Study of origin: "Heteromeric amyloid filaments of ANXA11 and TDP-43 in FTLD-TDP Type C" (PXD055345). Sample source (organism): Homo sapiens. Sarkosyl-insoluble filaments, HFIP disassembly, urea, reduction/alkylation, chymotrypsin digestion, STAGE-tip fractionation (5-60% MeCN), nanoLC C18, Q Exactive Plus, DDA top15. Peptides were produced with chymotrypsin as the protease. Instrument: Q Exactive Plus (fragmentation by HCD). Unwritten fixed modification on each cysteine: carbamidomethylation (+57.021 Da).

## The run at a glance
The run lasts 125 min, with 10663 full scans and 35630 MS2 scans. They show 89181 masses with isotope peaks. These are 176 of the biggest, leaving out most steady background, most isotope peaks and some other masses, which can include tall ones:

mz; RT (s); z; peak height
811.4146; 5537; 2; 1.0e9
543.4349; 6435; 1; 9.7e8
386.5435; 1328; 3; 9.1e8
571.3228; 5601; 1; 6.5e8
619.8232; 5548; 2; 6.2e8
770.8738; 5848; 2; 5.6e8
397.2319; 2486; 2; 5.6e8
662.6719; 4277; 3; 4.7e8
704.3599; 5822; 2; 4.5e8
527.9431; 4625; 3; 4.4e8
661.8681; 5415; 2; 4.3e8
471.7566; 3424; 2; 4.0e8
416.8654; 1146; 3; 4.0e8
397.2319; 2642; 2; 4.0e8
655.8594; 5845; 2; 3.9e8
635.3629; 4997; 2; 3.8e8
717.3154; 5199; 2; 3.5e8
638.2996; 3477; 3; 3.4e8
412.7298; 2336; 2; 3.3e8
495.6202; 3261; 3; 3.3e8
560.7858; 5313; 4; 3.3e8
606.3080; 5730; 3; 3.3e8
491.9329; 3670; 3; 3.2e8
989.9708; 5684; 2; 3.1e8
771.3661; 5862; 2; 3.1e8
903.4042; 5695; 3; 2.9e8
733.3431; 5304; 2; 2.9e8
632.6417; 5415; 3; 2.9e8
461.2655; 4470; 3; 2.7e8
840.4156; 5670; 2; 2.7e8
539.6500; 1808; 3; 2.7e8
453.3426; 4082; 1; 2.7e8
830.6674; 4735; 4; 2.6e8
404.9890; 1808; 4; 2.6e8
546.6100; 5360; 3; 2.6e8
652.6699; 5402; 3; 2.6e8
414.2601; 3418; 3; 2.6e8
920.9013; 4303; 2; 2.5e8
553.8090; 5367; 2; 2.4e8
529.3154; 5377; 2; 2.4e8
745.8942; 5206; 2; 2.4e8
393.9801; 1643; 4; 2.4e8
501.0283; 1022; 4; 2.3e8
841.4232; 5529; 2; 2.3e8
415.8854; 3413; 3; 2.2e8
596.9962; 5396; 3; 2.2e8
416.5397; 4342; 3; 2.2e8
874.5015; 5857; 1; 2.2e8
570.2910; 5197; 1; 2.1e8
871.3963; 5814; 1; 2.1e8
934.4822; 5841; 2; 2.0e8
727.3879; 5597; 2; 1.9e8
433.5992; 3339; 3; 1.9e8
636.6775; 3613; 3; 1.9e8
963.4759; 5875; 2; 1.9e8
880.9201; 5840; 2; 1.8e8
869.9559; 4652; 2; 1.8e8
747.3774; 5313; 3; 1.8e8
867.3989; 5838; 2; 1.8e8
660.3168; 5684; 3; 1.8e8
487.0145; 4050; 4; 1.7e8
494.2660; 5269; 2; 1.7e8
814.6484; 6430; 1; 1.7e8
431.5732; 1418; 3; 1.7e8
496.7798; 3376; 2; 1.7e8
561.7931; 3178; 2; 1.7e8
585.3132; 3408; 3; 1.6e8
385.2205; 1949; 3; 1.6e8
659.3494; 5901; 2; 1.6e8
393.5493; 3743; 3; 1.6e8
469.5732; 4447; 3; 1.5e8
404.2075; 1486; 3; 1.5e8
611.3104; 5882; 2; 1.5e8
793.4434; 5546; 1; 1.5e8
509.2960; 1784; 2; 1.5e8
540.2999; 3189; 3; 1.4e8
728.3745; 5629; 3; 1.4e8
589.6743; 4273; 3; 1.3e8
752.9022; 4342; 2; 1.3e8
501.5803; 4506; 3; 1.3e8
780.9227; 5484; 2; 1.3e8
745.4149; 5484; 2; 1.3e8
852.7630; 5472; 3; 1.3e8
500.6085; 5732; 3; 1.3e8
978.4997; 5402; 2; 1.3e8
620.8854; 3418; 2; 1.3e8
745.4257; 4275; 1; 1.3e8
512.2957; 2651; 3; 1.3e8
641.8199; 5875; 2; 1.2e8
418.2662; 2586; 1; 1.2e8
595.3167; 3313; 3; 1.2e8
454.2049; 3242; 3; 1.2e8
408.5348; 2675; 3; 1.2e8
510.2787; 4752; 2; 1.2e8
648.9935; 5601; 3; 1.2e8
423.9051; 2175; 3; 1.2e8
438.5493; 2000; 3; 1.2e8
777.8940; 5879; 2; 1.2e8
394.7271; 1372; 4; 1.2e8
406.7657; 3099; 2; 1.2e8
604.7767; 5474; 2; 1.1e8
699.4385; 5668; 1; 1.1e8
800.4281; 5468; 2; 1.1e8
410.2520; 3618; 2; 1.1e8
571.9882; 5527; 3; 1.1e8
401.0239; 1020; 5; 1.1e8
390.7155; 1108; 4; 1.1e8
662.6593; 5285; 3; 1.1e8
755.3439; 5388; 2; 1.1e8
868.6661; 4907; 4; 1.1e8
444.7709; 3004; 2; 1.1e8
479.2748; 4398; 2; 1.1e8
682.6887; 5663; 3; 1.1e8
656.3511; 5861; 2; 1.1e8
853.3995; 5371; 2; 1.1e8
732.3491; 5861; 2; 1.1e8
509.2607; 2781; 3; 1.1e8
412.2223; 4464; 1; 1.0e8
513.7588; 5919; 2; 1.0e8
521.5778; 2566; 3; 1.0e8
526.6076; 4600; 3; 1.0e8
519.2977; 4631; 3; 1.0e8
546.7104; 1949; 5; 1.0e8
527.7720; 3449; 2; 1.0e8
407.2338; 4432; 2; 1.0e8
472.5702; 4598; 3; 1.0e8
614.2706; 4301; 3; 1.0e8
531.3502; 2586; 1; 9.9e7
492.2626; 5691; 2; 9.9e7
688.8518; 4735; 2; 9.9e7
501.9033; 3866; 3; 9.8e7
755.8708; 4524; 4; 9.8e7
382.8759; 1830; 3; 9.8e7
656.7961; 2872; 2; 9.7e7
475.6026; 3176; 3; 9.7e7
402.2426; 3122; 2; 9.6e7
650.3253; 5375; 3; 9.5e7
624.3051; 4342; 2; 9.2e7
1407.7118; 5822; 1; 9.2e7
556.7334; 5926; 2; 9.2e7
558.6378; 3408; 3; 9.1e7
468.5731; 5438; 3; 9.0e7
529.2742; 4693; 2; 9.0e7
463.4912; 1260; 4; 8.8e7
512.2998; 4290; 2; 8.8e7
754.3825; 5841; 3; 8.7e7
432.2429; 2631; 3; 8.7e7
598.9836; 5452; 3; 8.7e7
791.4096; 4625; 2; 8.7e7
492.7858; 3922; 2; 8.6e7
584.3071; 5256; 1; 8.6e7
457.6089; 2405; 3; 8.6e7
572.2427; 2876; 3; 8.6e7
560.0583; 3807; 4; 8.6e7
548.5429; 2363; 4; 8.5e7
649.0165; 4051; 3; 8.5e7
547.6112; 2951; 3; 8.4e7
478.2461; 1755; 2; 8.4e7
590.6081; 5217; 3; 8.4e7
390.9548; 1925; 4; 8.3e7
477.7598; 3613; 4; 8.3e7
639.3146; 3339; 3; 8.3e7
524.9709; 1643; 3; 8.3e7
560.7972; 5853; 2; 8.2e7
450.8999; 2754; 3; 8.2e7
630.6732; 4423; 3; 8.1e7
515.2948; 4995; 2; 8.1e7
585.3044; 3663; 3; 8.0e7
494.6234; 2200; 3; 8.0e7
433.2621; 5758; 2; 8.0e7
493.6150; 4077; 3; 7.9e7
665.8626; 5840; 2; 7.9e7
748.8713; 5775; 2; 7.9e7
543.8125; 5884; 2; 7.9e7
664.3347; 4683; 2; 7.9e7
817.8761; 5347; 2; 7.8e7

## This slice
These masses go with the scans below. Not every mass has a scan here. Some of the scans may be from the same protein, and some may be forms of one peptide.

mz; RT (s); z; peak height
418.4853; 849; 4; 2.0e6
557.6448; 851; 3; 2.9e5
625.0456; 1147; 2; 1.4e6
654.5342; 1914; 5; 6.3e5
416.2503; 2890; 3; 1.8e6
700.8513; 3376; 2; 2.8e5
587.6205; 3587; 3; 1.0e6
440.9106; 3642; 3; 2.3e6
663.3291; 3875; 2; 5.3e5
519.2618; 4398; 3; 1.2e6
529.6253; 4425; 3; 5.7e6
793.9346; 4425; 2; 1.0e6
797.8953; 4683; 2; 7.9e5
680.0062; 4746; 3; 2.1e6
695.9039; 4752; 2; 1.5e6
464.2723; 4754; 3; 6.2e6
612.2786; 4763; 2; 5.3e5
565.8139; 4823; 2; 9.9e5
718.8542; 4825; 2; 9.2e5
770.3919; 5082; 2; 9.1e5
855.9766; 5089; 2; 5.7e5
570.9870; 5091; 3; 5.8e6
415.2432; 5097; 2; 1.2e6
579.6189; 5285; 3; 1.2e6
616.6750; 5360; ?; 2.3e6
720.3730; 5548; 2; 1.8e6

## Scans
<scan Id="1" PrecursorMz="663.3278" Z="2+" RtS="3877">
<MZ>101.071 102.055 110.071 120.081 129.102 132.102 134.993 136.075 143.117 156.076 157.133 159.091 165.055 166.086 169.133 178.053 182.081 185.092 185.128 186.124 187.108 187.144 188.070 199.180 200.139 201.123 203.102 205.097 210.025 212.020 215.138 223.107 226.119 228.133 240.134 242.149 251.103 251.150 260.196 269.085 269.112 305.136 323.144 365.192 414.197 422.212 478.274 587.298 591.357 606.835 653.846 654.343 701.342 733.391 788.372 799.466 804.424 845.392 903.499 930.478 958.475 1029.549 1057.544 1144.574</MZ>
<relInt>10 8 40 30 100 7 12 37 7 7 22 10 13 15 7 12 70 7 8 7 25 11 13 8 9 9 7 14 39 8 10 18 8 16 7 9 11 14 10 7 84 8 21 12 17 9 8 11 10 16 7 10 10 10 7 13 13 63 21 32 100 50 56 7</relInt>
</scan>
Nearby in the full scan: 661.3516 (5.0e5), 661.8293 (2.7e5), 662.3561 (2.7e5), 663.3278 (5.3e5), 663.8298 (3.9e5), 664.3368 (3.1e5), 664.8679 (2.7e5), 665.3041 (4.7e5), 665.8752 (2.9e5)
Marked peaks: 958.475 (b9), 269.112 (y2), 182.081 (y1), 845.392 (b8), 1057.544 (b10), 1029.549 (a10), 136.075 (immonium Y), 930.478 (a9), 414.197 (b8-H2O 2+), 587.298 (b5), 251.103 (y2-H2O), 701.342 (b6), 102.055 (immonium E), 1144.574 (b11), 788.372 (b7)
Peptide matches:
1. RMIGENSGLVSY (99%)
From: EPM2A-interacting protein 1 (EPM2AIP1, Q7L775)

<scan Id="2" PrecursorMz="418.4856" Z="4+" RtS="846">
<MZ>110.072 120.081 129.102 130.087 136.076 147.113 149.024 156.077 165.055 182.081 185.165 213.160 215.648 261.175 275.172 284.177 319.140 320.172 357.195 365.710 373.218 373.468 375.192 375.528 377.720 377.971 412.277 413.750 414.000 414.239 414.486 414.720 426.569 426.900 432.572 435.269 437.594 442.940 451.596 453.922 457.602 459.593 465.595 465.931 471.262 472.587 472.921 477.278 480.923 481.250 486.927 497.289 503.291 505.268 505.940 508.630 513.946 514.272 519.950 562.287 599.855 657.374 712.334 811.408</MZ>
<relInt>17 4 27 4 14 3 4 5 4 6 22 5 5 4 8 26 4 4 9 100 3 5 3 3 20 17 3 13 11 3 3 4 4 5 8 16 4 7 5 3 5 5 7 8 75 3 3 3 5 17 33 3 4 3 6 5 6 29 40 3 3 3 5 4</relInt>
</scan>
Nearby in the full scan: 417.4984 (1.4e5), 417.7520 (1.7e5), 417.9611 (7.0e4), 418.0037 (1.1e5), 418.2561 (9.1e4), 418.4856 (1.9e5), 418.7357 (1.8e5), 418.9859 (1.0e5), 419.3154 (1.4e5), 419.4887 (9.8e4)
Marked peaks: 365.710 (y5 2+), 471.262 (b8 2+), 519.950 (y12 3+), 486.927 (y11 3+), 185.165 (a2), 110.072 (immonium H), 136.076 (immonium Y), 413.750 (b7 2+), 357.195 (y5-NH3 2+), 182.081 (y1), 451.596 (b11 3+), 213.160 (b2), 319.140 (y2), 497.289 (b12 3+), 412.277 (VRR internal)
Peptide matches:
1. IVATRERDVRRHY (90%)
From: EPM2A-interacting protein 1 (EPM2AIP1, Q7L775)

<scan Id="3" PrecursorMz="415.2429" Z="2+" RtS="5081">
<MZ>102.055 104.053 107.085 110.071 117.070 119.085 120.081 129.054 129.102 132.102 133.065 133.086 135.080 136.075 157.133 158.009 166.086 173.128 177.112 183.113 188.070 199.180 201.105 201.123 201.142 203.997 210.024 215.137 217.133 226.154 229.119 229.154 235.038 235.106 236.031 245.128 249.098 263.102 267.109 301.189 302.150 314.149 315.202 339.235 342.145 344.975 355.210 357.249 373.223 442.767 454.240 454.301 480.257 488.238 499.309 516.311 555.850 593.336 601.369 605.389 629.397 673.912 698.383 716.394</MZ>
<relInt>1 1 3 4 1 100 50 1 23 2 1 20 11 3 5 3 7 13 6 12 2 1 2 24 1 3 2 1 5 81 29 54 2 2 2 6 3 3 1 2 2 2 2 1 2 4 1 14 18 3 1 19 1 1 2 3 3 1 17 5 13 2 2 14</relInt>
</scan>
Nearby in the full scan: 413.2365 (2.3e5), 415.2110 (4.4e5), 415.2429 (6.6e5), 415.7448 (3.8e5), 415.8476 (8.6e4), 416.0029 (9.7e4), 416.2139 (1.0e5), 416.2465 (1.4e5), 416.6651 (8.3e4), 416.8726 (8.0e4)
Marked peaks: 229.154 (y2), 120.081 (immonium F), 229.119 (b2), 201.123 (a2), 454.301 (y4), 373.223 (FPK internal), 601.369 (y5), 716.394 (y6), 357.249 (y3), 301.189 (y5 2+), 698.383 (b6), 132.102 (y1), 339.235 (y3-H2O)
Peptide matches:
1. IDFPKPL (99%)
From: Enoyl-CoA delta isomerase 2 (ECI2, O75521)

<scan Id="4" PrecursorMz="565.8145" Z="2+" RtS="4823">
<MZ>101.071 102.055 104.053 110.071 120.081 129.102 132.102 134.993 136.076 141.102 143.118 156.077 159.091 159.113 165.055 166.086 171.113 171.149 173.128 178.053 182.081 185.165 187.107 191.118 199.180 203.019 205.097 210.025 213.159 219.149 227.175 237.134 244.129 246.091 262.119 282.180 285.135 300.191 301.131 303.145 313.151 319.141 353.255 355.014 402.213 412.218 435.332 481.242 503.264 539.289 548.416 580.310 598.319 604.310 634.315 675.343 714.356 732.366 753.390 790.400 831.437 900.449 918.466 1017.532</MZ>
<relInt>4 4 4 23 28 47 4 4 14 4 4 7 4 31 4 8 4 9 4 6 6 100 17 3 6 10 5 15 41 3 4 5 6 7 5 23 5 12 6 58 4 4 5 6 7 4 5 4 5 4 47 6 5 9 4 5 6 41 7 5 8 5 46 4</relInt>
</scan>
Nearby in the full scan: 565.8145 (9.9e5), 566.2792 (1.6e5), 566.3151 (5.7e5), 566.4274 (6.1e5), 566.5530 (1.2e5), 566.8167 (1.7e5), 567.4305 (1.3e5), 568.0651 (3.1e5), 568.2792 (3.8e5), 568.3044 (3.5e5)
Marked peaks: 185.165 (a2), 303.145 (y2), 918.466 (y9), 213.159 (b2), 732.366 (y7), 159.113 (VS-CO internal), 120.081 (immonium F), 282.180 (b3-H2O), 110.071 (immonium H), 187.107 (VS internal), 300.191 (b3), 604.310 (y5), 166.086 (y1), 831.437 (y8), 402.213 (y3), 714.356 (y7-H2O), 244.129 (SVG internal), 900.449 (y9-H2O), 675.343 (y6), 503.264 (y4), 285.135 (y2-H2O), 237.134 (VH internal), 1017.532 (y10)
Peptide matches:
1. LVSVGATTVHF (99%)
From: EPM2A-interacting protein 1 (EPM2AIP1, Q7L775)

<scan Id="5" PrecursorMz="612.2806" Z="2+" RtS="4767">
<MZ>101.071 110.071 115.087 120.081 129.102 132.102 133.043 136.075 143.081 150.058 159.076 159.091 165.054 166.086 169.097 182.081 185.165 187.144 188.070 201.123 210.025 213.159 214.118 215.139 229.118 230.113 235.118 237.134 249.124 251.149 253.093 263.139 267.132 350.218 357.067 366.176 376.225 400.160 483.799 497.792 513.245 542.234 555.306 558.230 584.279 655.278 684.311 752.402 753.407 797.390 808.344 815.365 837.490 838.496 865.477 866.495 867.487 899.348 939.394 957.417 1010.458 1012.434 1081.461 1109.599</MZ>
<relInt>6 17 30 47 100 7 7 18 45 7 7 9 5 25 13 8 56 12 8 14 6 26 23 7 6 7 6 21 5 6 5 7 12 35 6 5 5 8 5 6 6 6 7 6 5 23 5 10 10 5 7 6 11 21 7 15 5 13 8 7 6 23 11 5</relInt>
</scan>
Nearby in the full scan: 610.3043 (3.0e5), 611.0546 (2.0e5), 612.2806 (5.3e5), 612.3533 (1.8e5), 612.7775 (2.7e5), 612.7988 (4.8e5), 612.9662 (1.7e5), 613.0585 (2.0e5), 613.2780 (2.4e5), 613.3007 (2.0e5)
Marked peaks: 120.081 (immonium F), 143.081 (b2), 115.087 (a2), 166.086 (y1), 214.118 (b3), 110.071 (immonium H), 267.132 (y2), 1081.461 (y9), 400.160 (FDH internal), 939.394 (y7), 133.043 (immonium C(cam)), 957.417 (b9), 513.245 (FDHI internal), 366.176 (DHI internal), 797.390 (b8), 249.124 (y2-H2O), 684.311 (b7)
Peptide matches:
1. AAAAFDHICTF (99%)
From: EPM2A-interacting protein 1 (EPM2AIP1, Q7L775)

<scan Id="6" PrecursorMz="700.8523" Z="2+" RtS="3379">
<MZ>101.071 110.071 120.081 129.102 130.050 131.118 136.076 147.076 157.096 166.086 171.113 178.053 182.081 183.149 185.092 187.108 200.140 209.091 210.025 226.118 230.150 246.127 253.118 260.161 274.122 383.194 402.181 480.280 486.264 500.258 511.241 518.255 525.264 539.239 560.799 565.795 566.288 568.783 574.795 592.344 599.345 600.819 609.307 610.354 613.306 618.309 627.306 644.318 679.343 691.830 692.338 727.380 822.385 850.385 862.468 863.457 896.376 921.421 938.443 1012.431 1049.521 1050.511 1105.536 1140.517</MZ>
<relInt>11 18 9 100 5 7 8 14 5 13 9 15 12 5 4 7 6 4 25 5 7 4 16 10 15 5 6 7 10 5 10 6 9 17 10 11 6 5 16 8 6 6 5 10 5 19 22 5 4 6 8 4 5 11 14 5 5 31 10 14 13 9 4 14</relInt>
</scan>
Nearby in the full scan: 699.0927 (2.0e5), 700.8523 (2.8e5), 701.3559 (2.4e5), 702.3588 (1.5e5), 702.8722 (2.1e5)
Marked peaks: 921.421 (b8), 618.309 (b11 2+), 110.071 (immonium H), 539.239 (b4), 253.118 (y2), 574.795 (b10 2+), 274.122 (b2), 862.468 (y8), 166.086 (y1), 1049.521 (b9), 565.795 (b10-H2O 2+), 850.385 (b7), 101.071 (immonium Q), 511.241 (a4), 610.354 (PDVAKV internal), 120.081 (immonium F), 525.264 (b9 2+), 692.338 (p-NH3 2+), 480.280 (y4), 402.181 (b3), 566.288 (b10-NH3 2+), 383.194 (PDVA internal), 644.318 (y11 2+), 609.307 (b11-H2O 2+), 246.127 (a2)
Peptide matches:
1. LCQHPDVAKVSF (99%)
From: 4-trimethylaminobutyraldehyde dehydrogenase (ALDH9A1, P49189)

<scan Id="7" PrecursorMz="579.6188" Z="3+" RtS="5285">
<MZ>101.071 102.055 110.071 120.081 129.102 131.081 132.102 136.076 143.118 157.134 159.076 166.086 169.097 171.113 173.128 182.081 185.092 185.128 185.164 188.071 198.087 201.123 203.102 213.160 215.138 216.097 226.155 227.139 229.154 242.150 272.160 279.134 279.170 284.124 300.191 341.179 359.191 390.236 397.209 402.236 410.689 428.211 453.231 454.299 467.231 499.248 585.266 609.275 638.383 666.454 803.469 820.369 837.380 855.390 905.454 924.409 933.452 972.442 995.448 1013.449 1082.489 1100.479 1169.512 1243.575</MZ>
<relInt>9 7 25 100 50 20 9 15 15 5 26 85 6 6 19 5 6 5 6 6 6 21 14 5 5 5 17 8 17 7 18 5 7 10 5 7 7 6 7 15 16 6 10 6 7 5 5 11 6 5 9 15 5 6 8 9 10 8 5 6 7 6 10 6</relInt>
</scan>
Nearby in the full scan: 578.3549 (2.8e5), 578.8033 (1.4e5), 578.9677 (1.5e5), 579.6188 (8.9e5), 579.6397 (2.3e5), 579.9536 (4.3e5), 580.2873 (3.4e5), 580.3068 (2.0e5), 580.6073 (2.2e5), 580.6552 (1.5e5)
Marked peaks: none
Peptide matches: unknown

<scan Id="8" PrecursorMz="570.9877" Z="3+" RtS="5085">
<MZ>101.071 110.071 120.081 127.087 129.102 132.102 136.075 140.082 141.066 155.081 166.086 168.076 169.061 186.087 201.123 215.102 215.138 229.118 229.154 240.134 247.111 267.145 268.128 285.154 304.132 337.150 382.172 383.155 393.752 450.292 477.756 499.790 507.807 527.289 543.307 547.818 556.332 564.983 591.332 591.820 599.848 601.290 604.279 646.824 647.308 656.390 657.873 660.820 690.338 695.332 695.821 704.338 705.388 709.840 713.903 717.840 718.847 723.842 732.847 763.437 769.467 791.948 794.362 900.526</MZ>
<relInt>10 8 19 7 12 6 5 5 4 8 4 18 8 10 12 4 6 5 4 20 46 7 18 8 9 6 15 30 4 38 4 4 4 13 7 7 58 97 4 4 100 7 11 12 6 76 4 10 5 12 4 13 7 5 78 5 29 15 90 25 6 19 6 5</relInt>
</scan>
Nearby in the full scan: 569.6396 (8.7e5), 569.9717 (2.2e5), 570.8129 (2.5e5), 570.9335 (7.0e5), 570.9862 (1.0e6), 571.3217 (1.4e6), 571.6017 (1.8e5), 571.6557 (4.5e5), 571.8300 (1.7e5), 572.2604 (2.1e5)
Marked peaks: 599.848 (y10 2+), 564.983 (p-H2O 3+), 713.903 (y12 2+), 656.390 (y11 2+), 556.332 (y9 2+), 450.292 (y7 2+), 383.155 (b4-NH3), 763.437 (y13 2+), 791.948 (y14 2+), 168.076 (b2-H2O), 268.128 (b3-NH3), 382.172 (b4-H2O), 201.123 (LS internal), 186.087 (b2), 101.071 (a1), 285.154 (b3), 169.061 (b2-NH3), 547.818 (y9-NH3 2+), 267.145 (b3-H2O), 705.388 (y12-NH3 2+), 794.362 (b8-H2O), 132.102 (y1), 769.467 (y6-NH3), 215.138 (IT internal), 229.118 (DL internal), 507.807 (y8 2+), 215.102 (VD internal), 393.752 (y6 2+), 591.332 (y10-NH3 2+)
Peptide matches:
1. QGVDLSPDITRQRIL (99%)
From: EPM2A-interacting protein 1 (EPM2AIP1, Q7L775)

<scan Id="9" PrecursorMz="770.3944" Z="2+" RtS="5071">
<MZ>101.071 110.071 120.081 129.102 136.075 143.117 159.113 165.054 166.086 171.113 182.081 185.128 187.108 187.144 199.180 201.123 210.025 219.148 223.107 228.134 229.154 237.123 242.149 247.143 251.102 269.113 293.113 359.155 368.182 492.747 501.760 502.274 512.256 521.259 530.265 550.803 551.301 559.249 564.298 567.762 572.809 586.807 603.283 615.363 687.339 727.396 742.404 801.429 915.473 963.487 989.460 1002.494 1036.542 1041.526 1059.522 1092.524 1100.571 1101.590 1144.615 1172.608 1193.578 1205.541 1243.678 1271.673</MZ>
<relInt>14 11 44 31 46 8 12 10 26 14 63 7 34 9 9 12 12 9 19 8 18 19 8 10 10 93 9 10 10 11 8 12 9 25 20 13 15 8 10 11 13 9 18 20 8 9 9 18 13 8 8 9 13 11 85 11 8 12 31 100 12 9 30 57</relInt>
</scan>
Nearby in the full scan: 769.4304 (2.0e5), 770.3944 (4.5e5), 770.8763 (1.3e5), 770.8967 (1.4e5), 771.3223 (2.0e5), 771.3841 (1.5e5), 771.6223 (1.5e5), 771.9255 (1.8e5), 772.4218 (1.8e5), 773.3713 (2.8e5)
Against scan 1, the neutral mass is about 214.13 Da heavier. Shared peaks include that scan's y1 and y2. Shifted by that mass: that scan's b5 to 801.429 (b7 here), b6 to 915.473 (b8 here), b7 to 1002.494 (b9 here), b8 to 1059.522 (b10 here), b9 to 1172.608 (b11 here).
Marked peaks: 1172.608 (b11), 269.113 (y2), 1059.522 (b10), 182.081 (y1), 1271.673 (b12), 136.075 (immonium Y), 187.108 (VS internal), 1144.615 (a11), 1243.678 (a12), 521.259 (b10-H2O 2+), 530.265 (b10 2+), 615.363 (b5), 801.429 (b7), 171.113 (IG internal), 915.473 (b8), 502.274 (b4), 159.113 (VS-CO internal), 492.747 (b9-H2O 2+), 251.102 (y2-H2O), 368.182 (y3), 1002.494 (b9), 586.807 (b11 2+), 187.144 (a2), 501.760 (b9 2+), 143.117 (IG-CO internal)
Peptide matches:
1. TLRMIGENSGLVSY (99%)
From: EPM2A-interacting protein 1 (EPM2AIP1, Q7L775)

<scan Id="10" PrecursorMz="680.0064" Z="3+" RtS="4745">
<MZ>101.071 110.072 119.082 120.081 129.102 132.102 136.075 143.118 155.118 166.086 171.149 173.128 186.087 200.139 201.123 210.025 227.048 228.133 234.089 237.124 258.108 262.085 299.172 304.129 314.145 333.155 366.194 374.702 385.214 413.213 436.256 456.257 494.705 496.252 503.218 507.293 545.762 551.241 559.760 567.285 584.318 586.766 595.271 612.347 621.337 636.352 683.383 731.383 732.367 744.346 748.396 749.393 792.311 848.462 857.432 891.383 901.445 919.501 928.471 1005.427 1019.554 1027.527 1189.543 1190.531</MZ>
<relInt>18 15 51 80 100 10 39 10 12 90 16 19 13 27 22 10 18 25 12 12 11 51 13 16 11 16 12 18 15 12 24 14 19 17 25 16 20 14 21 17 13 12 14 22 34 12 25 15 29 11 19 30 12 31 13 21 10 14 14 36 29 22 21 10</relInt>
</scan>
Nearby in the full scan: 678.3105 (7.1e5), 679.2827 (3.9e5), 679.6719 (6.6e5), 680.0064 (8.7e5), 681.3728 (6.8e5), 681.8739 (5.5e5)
Marked peaks: 166.086 (y1), 120.081 (immonium F), 262.085 (b2), 1005.427 (b9), 621.337 (y6), 848.462 (y8), 749.393 (y7), 732.367 (y7-NH3), 200.139 (AK internal), 503.218 (b9 2+), 228.133 (NL internal), 436.256 (y4), 559.760 (b10 2+), 891.383 (b8), 1189.543 (b11), 494.705 (b9-NH3 2+), 101.071 (immonium Q), 507.293 (y5), 919.501 (y9), 595.271 (b11 2+), 551.241 (b10-NH3 2+), 299.172 (NLA internal), 186.087 (NA internal), 792.311 (b7), 413.213 (AVQN internal), 586.766 (b11-NH3 2+), 237.124 (y2), 234.089 (a2), 314.145 (QNA internal)
Peptide matches:
1. TCSGEKEVNLAVQNAKAAF with an M+1 precursor (99%)
From: 4-trimethylaminobutyraldehyde dehydrogenase (ALDH9A1, P49189)

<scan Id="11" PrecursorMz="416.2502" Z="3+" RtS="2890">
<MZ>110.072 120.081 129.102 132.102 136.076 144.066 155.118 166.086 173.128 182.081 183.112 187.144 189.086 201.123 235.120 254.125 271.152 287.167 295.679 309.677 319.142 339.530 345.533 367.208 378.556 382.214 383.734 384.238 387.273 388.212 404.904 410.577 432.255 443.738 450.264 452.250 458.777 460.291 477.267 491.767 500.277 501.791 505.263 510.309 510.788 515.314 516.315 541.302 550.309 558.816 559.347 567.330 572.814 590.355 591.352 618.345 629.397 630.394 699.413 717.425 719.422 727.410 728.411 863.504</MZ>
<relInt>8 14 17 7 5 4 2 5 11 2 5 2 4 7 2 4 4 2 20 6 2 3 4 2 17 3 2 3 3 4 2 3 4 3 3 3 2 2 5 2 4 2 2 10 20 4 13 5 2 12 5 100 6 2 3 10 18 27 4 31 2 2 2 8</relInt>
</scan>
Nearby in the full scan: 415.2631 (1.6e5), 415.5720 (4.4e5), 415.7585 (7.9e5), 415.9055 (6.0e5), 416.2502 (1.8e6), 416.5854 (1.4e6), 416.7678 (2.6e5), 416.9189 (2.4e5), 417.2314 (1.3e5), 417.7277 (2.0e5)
Marked peaks: 567.330 (y9 2+), 629.397 (y5), 378.556 (y9 3+), 516.315 (y4), 558.816 (y9-NH3 2+), 618.345 (b5), 510.309 (y8 2+), 110.072 (immonium H), 863.504 (y7), 132.102 (y1), 309.677 (b5 2+), 432.255 (y7 2+), 500.277 (b8-NH3 2+), 271.152 (NR internal), 387.273 (y3), 410.577 (p-NH3 3+), 384.238 (b3), 501.791 (y8-NH3 2+), 235.120 (PH internal), 383.734 (y6 2+), 590.355 (a5), 505.263 (NRPH internal), 367.208 (b3-NH3)
Peptide matches:
1. INRPHLERVL (99%)
From: 4-trimethylaminobutyraldehyde dehydrogenase (ALDH9A1, P49189)
Another precursor seems to contribute: LSAVRATL (2+), giving 201.123 (b2), 460.291 (y4), 630.394 (y6), 699.413 (b7), 717.425 (y7)

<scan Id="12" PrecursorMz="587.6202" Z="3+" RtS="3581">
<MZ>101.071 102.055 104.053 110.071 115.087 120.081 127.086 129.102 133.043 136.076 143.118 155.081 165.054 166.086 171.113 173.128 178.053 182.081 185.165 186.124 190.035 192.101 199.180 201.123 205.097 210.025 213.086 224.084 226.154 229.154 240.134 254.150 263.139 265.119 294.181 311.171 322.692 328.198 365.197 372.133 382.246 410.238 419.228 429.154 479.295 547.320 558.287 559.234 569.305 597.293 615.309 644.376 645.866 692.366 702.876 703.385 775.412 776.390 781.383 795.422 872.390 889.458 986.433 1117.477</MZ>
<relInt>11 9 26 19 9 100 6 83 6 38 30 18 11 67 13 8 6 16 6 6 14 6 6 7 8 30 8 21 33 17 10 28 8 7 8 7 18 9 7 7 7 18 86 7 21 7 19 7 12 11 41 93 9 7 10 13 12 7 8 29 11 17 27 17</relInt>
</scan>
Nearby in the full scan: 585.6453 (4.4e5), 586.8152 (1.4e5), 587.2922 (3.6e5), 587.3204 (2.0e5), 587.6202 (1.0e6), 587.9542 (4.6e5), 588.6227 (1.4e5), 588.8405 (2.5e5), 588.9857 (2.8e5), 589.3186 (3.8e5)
Marked peaks: 120.081 (b2-H2O 2+), 644.376 (y6), 419.228 (y4), 166.086 (y1), 615.309 (b6), 226.154 (PK internal), 254.150 (PGV internal), 986.433 (b9), 104.053 (immonium M), 479.295 (PKPGV internal), 558.287 (b5), 155.081 (GP internal), 322.692 (y6 2+), 1117.477 (b10), 889.458 (y8), 775.412 (y7), 101.071 (immonium Q), 872.390 (b8), 597.293 (b6-H2O), 240.134 (b2-NH3), 102.055 (immonium E), 328.198 (b3), 382.246 (KPGV internal), 372.133 (PCN internal), 311.171 (b3-NH3), 429.154 (GPCN internal), 547.320 (y5), 127.086 (GP-CO internal), 133.043 (immonium C(cam))
Peptide matches:
1. KQATEGPCNMPKPGVF (99%)
From: Enoyl-CoA delta isomerase 2 (ECI2, O75521)

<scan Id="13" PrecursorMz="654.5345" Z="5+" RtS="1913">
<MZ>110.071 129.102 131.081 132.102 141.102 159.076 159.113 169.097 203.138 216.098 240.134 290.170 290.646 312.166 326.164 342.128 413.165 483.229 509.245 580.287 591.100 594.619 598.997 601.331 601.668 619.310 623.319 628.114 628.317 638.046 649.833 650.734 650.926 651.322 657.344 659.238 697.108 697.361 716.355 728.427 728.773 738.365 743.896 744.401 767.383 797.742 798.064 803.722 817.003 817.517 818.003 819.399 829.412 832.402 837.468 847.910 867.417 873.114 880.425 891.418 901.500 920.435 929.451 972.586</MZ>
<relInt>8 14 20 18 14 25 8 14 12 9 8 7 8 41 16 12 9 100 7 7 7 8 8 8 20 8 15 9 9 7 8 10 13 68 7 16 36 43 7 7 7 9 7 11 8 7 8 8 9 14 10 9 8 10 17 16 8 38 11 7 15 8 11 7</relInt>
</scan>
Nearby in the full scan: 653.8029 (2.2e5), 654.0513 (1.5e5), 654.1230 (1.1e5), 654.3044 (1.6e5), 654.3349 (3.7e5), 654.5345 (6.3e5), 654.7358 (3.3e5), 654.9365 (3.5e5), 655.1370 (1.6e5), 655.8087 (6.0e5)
Marked peaks: 483.229 (b5), 651.322 (b7), 873.114 (y29 3+), 132.102 (y1), 847.910 (b18 2+), 326.164 (b7 2+), 650.926 (p-NH3 5+), 203.138 (y2), 744.401 (y17 2+ M+1), 650.734 (p-H2O 5+), 819.399 (b17 2+), 738.365 (b15-H2O 2+), 803.722 (b27 3+), 290.646 (b6 2+), 594.619 (b19 3+), 580.287 (b6), 743.896 (y17 2+), 891.418 (b19 2+), 290.170 (y3), 797.742 (y27 3+)
Peptide matches:
1. GGPRDPAPEKSRASSSGGSGGGSGGRVPKSASVSAL with an M+1 precursor (90%)
From: Microtubule-associated serine/threonine-protein kinase 3 (MAST3, O60307)

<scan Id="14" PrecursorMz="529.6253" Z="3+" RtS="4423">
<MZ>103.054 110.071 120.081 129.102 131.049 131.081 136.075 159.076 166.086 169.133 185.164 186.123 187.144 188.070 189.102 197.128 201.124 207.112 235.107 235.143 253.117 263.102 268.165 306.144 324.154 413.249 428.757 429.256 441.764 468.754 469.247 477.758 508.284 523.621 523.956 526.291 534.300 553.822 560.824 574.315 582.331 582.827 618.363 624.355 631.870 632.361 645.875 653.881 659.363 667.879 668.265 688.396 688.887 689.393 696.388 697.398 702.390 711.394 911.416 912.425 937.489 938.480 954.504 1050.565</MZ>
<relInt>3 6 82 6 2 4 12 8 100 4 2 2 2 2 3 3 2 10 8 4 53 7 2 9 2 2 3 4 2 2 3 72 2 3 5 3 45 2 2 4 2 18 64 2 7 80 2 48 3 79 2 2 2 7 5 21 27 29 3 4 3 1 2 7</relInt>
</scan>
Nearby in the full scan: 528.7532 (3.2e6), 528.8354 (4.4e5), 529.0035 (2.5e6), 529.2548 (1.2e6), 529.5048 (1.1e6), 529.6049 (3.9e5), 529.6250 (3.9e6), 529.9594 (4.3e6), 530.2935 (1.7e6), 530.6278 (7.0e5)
Marked peaks: 166.086 (y1), 120.081 (immonium F), 632.361 (b11 2+), 667.879 (b12 2+), 477.758 (b8 2+), 253.117 (y2), 534.300 (b9 2+), 711.394 (b13 2+), 702.390 (b13-H2O 2+), 582.827 (b10 2+), 306.144 (y3-H2O), 235.107 (y2-H2O), 159.076 (AS internal), 1050.565 (b9-NH3), 169.133 (PV-CO internal), 574.315 (b10-NH3 2+), 131.081 (AS-CO internal), 937.489 (b8-NH3), 469.247 (b8-NH3 2+), 197.128 (PV internal), 523.621 (p-H2O 3+), 659.363 (b12-NH3 2+), 468.754 (b8-H2O 2+), 324.154 (y3), 268.165 (PVA internal), 954.504 (b8), 201.124 (a2)
Peptide matches:
1. VERLRQGDLPVASF (90%)
From: EPM2A-interacting protein 1 (EPM2AIP1, Q7L775)

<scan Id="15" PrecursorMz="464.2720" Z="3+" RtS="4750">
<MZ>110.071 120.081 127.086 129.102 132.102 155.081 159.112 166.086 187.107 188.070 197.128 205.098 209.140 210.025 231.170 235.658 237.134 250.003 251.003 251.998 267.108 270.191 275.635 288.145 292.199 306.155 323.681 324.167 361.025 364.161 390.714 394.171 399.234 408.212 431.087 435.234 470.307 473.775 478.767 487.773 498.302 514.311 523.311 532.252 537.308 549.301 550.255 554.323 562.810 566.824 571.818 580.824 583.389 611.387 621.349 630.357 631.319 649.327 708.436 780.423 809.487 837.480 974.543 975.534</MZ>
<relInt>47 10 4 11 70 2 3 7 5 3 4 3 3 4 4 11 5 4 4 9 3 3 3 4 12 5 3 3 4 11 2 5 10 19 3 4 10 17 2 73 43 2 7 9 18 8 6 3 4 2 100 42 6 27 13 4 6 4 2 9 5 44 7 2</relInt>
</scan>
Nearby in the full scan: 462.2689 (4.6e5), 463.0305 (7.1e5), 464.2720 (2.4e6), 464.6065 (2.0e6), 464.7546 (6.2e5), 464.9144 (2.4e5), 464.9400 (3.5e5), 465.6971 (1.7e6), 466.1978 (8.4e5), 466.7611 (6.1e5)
Marked peaks: 571.818 (b10-H2O 2+), 487.773 (b8 2+), 132.102 (y1), 110.071 (immonium H), 837.480 (b7), 498.302 (b4), 580.824 (b10 2+), 611.387 (b5), 537.308 (b9 2+), 621.349 (b11-H2O 2+), 364.161 (PEH internal), 470.307 (a4), 399.234 (b3), 780.423 (y7), 974.543 (b8), 583.389 (a5), 306.155 (HVS-H2O internal), 187.107 (VS internal), 237.134 (HV internal), 809.487 (a7), 649.327 (PEHVSV internal), 630.357 (b11 2+), 231.170 (y2), 127.086 (b2-NH3 2+), 209.140 (HV-CO internal), 270.191 (b2), 554.323 (y5), 267.108 (EH internal), 324.167 (HVS internal), 159.112 (VS-CO internal), 390.714 (y7 2+), 478.767 (b8-H2O 2+), 708.436 (b6)
Peptide matches:
1. LREVLPEHVSVL (99%)
From: EPM2A-interacting protein 1 (EPM2AIP1, Q7L775)

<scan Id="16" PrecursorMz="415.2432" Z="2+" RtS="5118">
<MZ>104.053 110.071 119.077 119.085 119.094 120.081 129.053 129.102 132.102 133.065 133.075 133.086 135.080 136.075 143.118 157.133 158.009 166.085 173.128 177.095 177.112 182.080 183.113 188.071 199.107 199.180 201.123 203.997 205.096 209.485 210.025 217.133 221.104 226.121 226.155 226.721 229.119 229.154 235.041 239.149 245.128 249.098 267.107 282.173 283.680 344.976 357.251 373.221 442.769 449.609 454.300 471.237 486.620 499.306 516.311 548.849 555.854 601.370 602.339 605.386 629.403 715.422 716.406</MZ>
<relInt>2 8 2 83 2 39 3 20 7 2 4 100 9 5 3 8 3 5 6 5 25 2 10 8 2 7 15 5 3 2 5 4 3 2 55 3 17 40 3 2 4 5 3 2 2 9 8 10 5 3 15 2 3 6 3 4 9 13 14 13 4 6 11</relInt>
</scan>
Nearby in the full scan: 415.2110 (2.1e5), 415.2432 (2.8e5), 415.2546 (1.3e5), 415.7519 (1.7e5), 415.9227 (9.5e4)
The same precursor as scan 3. Recurring here: that scan's b2, y1, y2, y3, y4, y5 and y6.
Marked peaks: 229.154 (y2), 120.081 (immonium F), 229.119 (b2), 454.300 (y4), 201.123 (a2), 601.370 (y5), 716.406 (y6), 373.221 (FPK internal), 357.251 (y3), 132.102 (y1)
Peptide matches:
1. IDFPKPL (99%)
From: Enoyl-CoA delta isomerase 2 (ECI2, O75521)

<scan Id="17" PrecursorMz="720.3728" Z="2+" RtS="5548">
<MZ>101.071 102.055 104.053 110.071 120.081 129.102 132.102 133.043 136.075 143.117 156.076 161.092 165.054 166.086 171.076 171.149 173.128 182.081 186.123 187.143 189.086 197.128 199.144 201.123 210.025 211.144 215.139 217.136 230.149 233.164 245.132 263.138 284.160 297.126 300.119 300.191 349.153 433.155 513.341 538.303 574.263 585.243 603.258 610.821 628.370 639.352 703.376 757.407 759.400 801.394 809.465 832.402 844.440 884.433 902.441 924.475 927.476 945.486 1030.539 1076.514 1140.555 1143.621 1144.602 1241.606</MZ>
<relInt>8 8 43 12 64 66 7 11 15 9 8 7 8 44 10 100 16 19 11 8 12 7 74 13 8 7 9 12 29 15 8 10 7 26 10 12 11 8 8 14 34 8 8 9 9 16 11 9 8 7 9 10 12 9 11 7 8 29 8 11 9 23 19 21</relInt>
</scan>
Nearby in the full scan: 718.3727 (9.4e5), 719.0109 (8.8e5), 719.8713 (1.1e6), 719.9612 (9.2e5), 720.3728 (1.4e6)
Marked peaks: 171.149 (a2), 199.144 (b2), 120.081 (immonium F), 166.086 (y1), 104.053 (immonium M), 230.149 (TK internal), 297.126 (y2), 1143.621 (b11), 1241.606 (y11), 639.352 (y5), 173.128 (VT-CO internal), 538.303 (y4), 201.123 (VT internal), 300.191 (b3), 217.136 (IM-CO internal), 189.086 (TS internal), 902.441 (b9), 171.076 (TS-H2O internal), 1140.555 (y10), 809.465 (y7), 215.139 (IT internal), 884.433 (b9-H2O), 187.143 (IT-CO internal), 433.155 (TSED internal), 1030.539 (b10), 102.055 (immonium E), 245.132 (IM internal), 924.475 (y8), 197.128 (IT-H2O internal), 161.092 (TS-CO internal), 801.394 (b8)
Peptide matches:
1. VVTSEDGITKIMF (99%)
From: Enoyl-CoA delta isomerase 2 (ECI2, O75521)

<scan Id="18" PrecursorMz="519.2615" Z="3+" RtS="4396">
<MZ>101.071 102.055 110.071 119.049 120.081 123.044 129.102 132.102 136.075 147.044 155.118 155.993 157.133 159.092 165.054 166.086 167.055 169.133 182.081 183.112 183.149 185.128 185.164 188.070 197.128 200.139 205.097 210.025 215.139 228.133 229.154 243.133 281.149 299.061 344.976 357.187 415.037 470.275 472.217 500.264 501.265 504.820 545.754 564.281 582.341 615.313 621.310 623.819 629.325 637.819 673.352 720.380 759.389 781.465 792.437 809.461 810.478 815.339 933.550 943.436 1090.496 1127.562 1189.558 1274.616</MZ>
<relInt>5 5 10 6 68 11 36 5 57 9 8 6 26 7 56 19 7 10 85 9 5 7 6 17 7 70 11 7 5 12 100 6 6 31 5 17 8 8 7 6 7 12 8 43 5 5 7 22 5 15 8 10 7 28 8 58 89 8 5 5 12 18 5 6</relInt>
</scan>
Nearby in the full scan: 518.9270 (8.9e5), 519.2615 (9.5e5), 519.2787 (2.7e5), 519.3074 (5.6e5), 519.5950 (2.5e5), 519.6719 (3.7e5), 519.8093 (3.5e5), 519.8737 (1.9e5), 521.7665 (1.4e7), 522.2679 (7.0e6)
Marked peaks: 182.081 (y1), 120.081 (immonium F), 136.075 (immonium Y), 564.281 (b11 2+), 157.133 (a2), 1127.562 (b11), 637.819 (b12 2+), 159.092 (immonium W), 185.128 (b2), 1274.616 (b12), 281.149 (y2), 102.055 (immonium E)
Peptide matches:
1. ALKGRGWGEGDFVY with an M+1 precursor (90%)
From: EPM2A-interacting protein 1 (EPM2AIP1, Q7L775)

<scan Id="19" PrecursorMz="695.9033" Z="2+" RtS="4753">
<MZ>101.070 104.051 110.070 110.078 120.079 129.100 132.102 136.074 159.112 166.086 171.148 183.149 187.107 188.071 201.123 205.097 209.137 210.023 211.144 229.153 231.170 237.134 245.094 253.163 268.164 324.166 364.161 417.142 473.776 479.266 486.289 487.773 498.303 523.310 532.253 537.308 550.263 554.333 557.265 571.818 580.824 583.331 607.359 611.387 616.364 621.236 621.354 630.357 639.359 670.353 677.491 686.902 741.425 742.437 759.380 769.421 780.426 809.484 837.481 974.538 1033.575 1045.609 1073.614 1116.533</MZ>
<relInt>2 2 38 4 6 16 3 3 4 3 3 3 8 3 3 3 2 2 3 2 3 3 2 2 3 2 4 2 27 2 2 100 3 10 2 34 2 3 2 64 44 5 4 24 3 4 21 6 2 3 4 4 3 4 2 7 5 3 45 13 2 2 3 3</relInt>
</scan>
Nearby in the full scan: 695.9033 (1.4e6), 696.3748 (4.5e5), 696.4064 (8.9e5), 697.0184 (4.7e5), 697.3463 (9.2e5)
Same neutral mass as scan 15, at another charge and at about the same time. Recurring here: scan 15's b8 2+, b9 2+, b10 2+, b11 2+, y1, y2, y5 and y7.
Marked peaks: 487.773 (b8 2+), 571.818 (b10-H2O 2+), 837.481 (b7), 580.824 (b10 2+), 110.070 (immonium H), 537.308 (b9 2+), 611.387 (b5), 621.354 (b11-H2O 2+), 974.538 (b8), 187.107 (VS internal), 630.357 (b11 2+), 780.426 (y7), 159.112 (VS-CO internal), 686.902 (p-H2O 2+), 364.161 (PEH internal), 183.149 (LP-CO internal), 237.134 (HV internal), 498.303 (b4), 231.170 (y2), 809.484 (a7), 211.144 (LP internal), 1073.614 (b9), 132.102 (y1), 554.333 (y5), 324.166 (HVS internal), 639.359 (y11 2+), 209.137 (HV-CO internal), 550.263 (PEHVS internal), 253.163 (b2-NH3), 1045.609 (a9)
Peptide matches:
1. LREVLPEHVSVL (99%)
From: EPM2A-interacting protein 1 (EPM2AIP1, Q7L775)

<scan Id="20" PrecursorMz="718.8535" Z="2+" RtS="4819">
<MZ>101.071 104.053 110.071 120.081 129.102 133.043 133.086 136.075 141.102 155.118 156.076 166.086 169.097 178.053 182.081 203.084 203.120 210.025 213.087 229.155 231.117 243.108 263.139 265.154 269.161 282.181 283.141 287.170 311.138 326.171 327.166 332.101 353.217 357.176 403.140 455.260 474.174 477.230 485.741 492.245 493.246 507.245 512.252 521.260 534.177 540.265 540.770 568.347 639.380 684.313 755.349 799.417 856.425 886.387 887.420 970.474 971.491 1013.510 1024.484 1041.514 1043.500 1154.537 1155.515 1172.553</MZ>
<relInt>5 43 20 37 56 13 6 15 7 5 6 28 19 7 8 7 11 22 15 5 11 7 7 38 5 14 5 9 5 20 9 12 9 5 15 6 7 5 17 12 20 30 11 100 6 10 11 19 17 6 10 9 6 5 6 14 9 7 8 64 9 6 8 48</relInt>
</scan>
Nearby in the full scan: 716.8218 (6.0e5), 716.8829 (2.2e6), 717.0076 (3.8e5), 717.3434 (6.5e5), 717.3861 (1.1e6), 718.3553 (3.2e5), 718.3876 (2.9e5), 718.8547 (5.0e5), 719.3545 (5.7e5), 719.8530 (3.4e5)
Marked peaks: 521.260 (b11 2+), 1041.514 (b11), 1172.553 (b12), 104.053 (immonium M), 265.154 (y2), 120.081 (immonium F), 166.086 (y1), 169.097 (AP internal), 568.347 (b6), 485.741 (b10 2+), 639.380 (b7), 403.140 (ACGN internal), 970.474 (b10), 282.181 (PAL internal), 133.043 (immonium C(cam)), 332.101 (CGN internal), 203.120 (MV-CO internal), 512.252 (b11-H2O 2+), 231.117 (MV internal), 287.170 (b3), 353.217 (APAL internal), 799.417 (b8), 327.166 (SAPA internal), 1155.515 (b12-NH3), 1024.484 (b11-NH3), 243.108 (GNA internal), 203.084 (AM internal), 141.102 (AP-CO internal), 1013.510 (a11), 856.425 (b9), 1154.537 (b12-H2O), 455.260 (b5), 477.230 (b10-NH3 2+), 269.161 (b3-H2O)
Peptide matches:
1. KSAPALACGNAMVF (99%)
From: 4-trimethylaminobutyraldehyde dehydrogenase (ALDH9A1, P49189)

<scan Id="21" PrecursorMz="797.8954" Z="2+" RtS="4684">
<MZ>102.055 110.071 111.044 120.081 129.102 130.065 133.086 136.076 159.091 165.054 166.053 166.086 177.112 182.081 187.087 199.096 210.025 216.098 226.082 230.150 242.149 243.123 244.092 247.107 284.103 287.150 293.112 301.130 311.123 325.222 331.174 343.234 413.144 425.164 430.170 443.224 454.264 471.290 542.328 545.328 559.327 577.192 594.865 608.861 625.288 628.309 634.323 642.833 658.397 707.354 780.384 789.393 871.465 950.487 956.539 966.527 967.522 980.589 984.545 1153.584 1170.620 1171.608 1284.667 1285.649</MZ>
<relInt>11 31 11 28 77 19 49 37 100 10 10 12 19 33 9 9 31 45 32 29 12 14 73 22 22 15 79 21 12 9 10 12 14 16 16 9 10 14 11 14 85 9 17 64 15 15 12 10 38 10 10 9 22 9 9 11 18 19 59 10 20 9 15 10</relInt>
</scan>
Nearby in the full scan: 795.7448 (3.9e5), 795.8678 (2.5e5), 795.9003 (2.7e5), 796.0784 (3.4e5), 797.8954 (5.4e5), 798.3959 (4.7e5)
Marked peaks: 159.091 (immonium W), 293.112 (y2-H2O), 984.545 (b9), 136.076 (immonium Y), 182.081 (y1), 230.150 (b2), 871.465 (b8), 1170.620 (b10), 967.522 (b9-NH3), 430.170 (WNE internal), 425.164 (y3), 1284.667 (b11), 471.290 (b4), 634.323 (b11-NH3 2+), 343.234 (b3), 311.123 (y2), 102.055 (immonium E), 966.527 (b9-H2O), 542.328 (b5), 1153.584 (b10-NH3), 642.833 (b11 2+), 454.264 (b4-NH3), 707.354 (b12 2+), 325.222 (b3-H2O), 443.224 (NTNL internal)
Peptide matches:
1. TKLQANTNLWNEY (99%)
From: EPM2A-interacting protein 1 (EPM2AIP1, Q7L775)

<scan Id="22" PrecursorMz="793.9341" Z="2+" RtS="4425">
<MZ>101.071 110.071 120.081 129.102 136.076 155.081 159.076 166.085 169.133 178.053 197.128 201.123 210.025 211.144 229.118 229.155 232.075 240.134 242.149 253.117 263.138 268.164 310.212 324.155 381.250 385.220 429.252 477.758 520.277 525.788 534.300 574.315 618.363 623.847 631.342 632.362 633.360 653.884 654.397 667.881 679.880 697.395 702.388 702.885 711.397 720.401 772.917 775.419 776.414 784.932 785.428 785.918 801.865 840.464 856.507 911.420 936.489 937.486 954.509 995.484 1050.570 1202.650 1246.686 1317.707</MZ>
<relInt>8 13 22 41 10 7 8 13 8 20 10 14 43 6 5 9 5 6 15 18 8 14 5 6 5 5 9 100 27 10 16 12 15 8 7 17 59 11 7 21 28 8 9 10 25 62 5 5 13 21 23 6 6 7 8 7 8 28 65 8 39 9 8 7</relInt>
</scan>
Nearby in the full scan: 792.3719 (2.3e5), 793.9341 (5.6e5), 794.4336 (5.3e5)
The same neutral mass as scan 14, at another charge and at about the same time. The peaks in common include scan 14's b8 2+, b9 2+, b11 2+, b12 2+, b13 2+, y1, y2 and y3.
Marked peaks: 477.758 (b8 2+), 954.509 (b8), 633.360 (y6), 1050.570 (b9-NH3), 679.880 (y12 2+), 937.486 (b8-NH3), 520.277 (y5), 711.397 (b13 2+), 785.428 (p-NH3 2+), 120.081 (immonium F), 784.932 (p-H2O 2+), 667.881 (b12 2+), 253.117 (y2), 632.362 (b11 2+), 534.300 (b9 2+), 201.123 (a2), 268.164 (PVA internal), 166.085 (y1), 574.315 (b10-NH3 2+), 525.788 (b9-NH3 2+), 702.885 (b13-NH3 2+), 197.128 (PV internal), 1202.650 (y11), 702.388 (b13-H2O 2+), 1246.686 (b11-NH3), 159.076 (AS internal), 169.133 (PV-CO internal), 623.847 (b11-NH3 2+), 101.071 (immonium Q), 654.397 (b5), 324.155 (y3), 211.144 (LP internal), 381.250 (LPVA internal), 310.212 (LPV internal), 385.220 (b3), 229.118 (b2)
Peptide matches:
1. VERLRQGDLPVASF (99%)
From: EPM2A-interacting protein 1 (EPM2AIP1, Q7L775)

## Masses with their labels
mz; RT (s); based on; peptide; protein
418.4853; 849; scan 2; IVATRERDVRRHY; EPM2AIP1
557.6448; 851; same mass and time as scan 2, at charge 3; IVATRERDVRRHY; EPM2AIP1
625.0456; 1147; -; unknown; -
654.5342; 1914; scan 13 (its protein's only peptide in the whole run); GGPRDPAPEKSRASSSGGSGGGSGGRVPKSASVSAL with an M+1 precursor; MAST3 (rests on one peptide)
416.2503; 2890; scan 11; INRPHLERVL; ALDH9A1
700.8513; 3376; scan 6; LCQHPDVAKVSF; ALDH9A1
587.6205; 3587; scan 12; KQATEGPCNMPKPGVF; ECI2
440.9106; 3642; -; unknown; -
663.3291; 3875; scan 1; RMIGENSGLVSY; EPM2AIP1
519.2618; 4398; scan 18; ALKGRGWGEGDFVY with an M+1 precursor; EPM2AIP1
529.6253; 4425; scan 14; VERLRQGDLPVASF; EPM2AIP1
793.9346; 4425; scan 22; VERLRQGDLPVASF; EPM2AIP1
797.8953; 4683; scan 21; TKLQANTNLWNEY; EPM2AIP1
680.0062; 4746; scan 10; TCSGEKEVNLAVQNAKAAF with an M+1 precursor; ALDH9A1
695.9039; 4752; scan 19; LREVLPEHVSVL; EPM2AIP1
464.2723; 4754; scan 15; LREVLPEHVSVL; EPM2AIP1
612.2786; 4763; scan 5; AAAAFDHICTF; EPM2AIP1
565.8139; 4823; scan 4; LVSVGATTVHF; EPM2AIP1
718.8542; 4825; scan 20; KSAPALACGNAMVF; ALDH9A1
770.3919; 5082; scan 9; TLRMIGENSGLVSY; EPM2AIP1
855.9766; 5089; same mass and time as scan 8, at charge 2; QGVDLSPDITRQRIL; EPM2AIP1
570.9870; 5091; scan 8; QGVDLSPDITRQRIL; EPM2AIP1
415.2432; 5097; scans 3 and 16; IDFPKPL; ECI2
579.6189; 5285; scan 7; unknown; -
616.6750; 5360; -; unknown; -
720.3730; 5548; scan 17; VVTSEDGITKIMF; ECI2

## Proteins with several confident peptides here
- Scans 1, 2, 4, 5, 8, 9, 14, 15, 18, 19, 21 and 22: 10 peptides of EPM2A-interacting protein 1 (EPM2AIP1, Q7L775). These scans cover residues 46-58, 78-91, 109-122, 129-155, 249-262, 362-372, 405-415 and 508-520 of its 607 residues.
- Scans 3, 12, 16 and 17: 3 peptides of Enoyl-CoA delta isomerase 2 (ECI2, O75521). These scans cover residues 70-85, 143-155 and 232-238 of its 394 residues.
- Scans 6, 10, 11 and 20: 4 peptides of 4-trimethylaminobutyraldehyde dehydrogenase (ALDH9A1, P49189). These scans cover residues 44-62, 166-179, 219-230 and 331-340 of its 494 residues.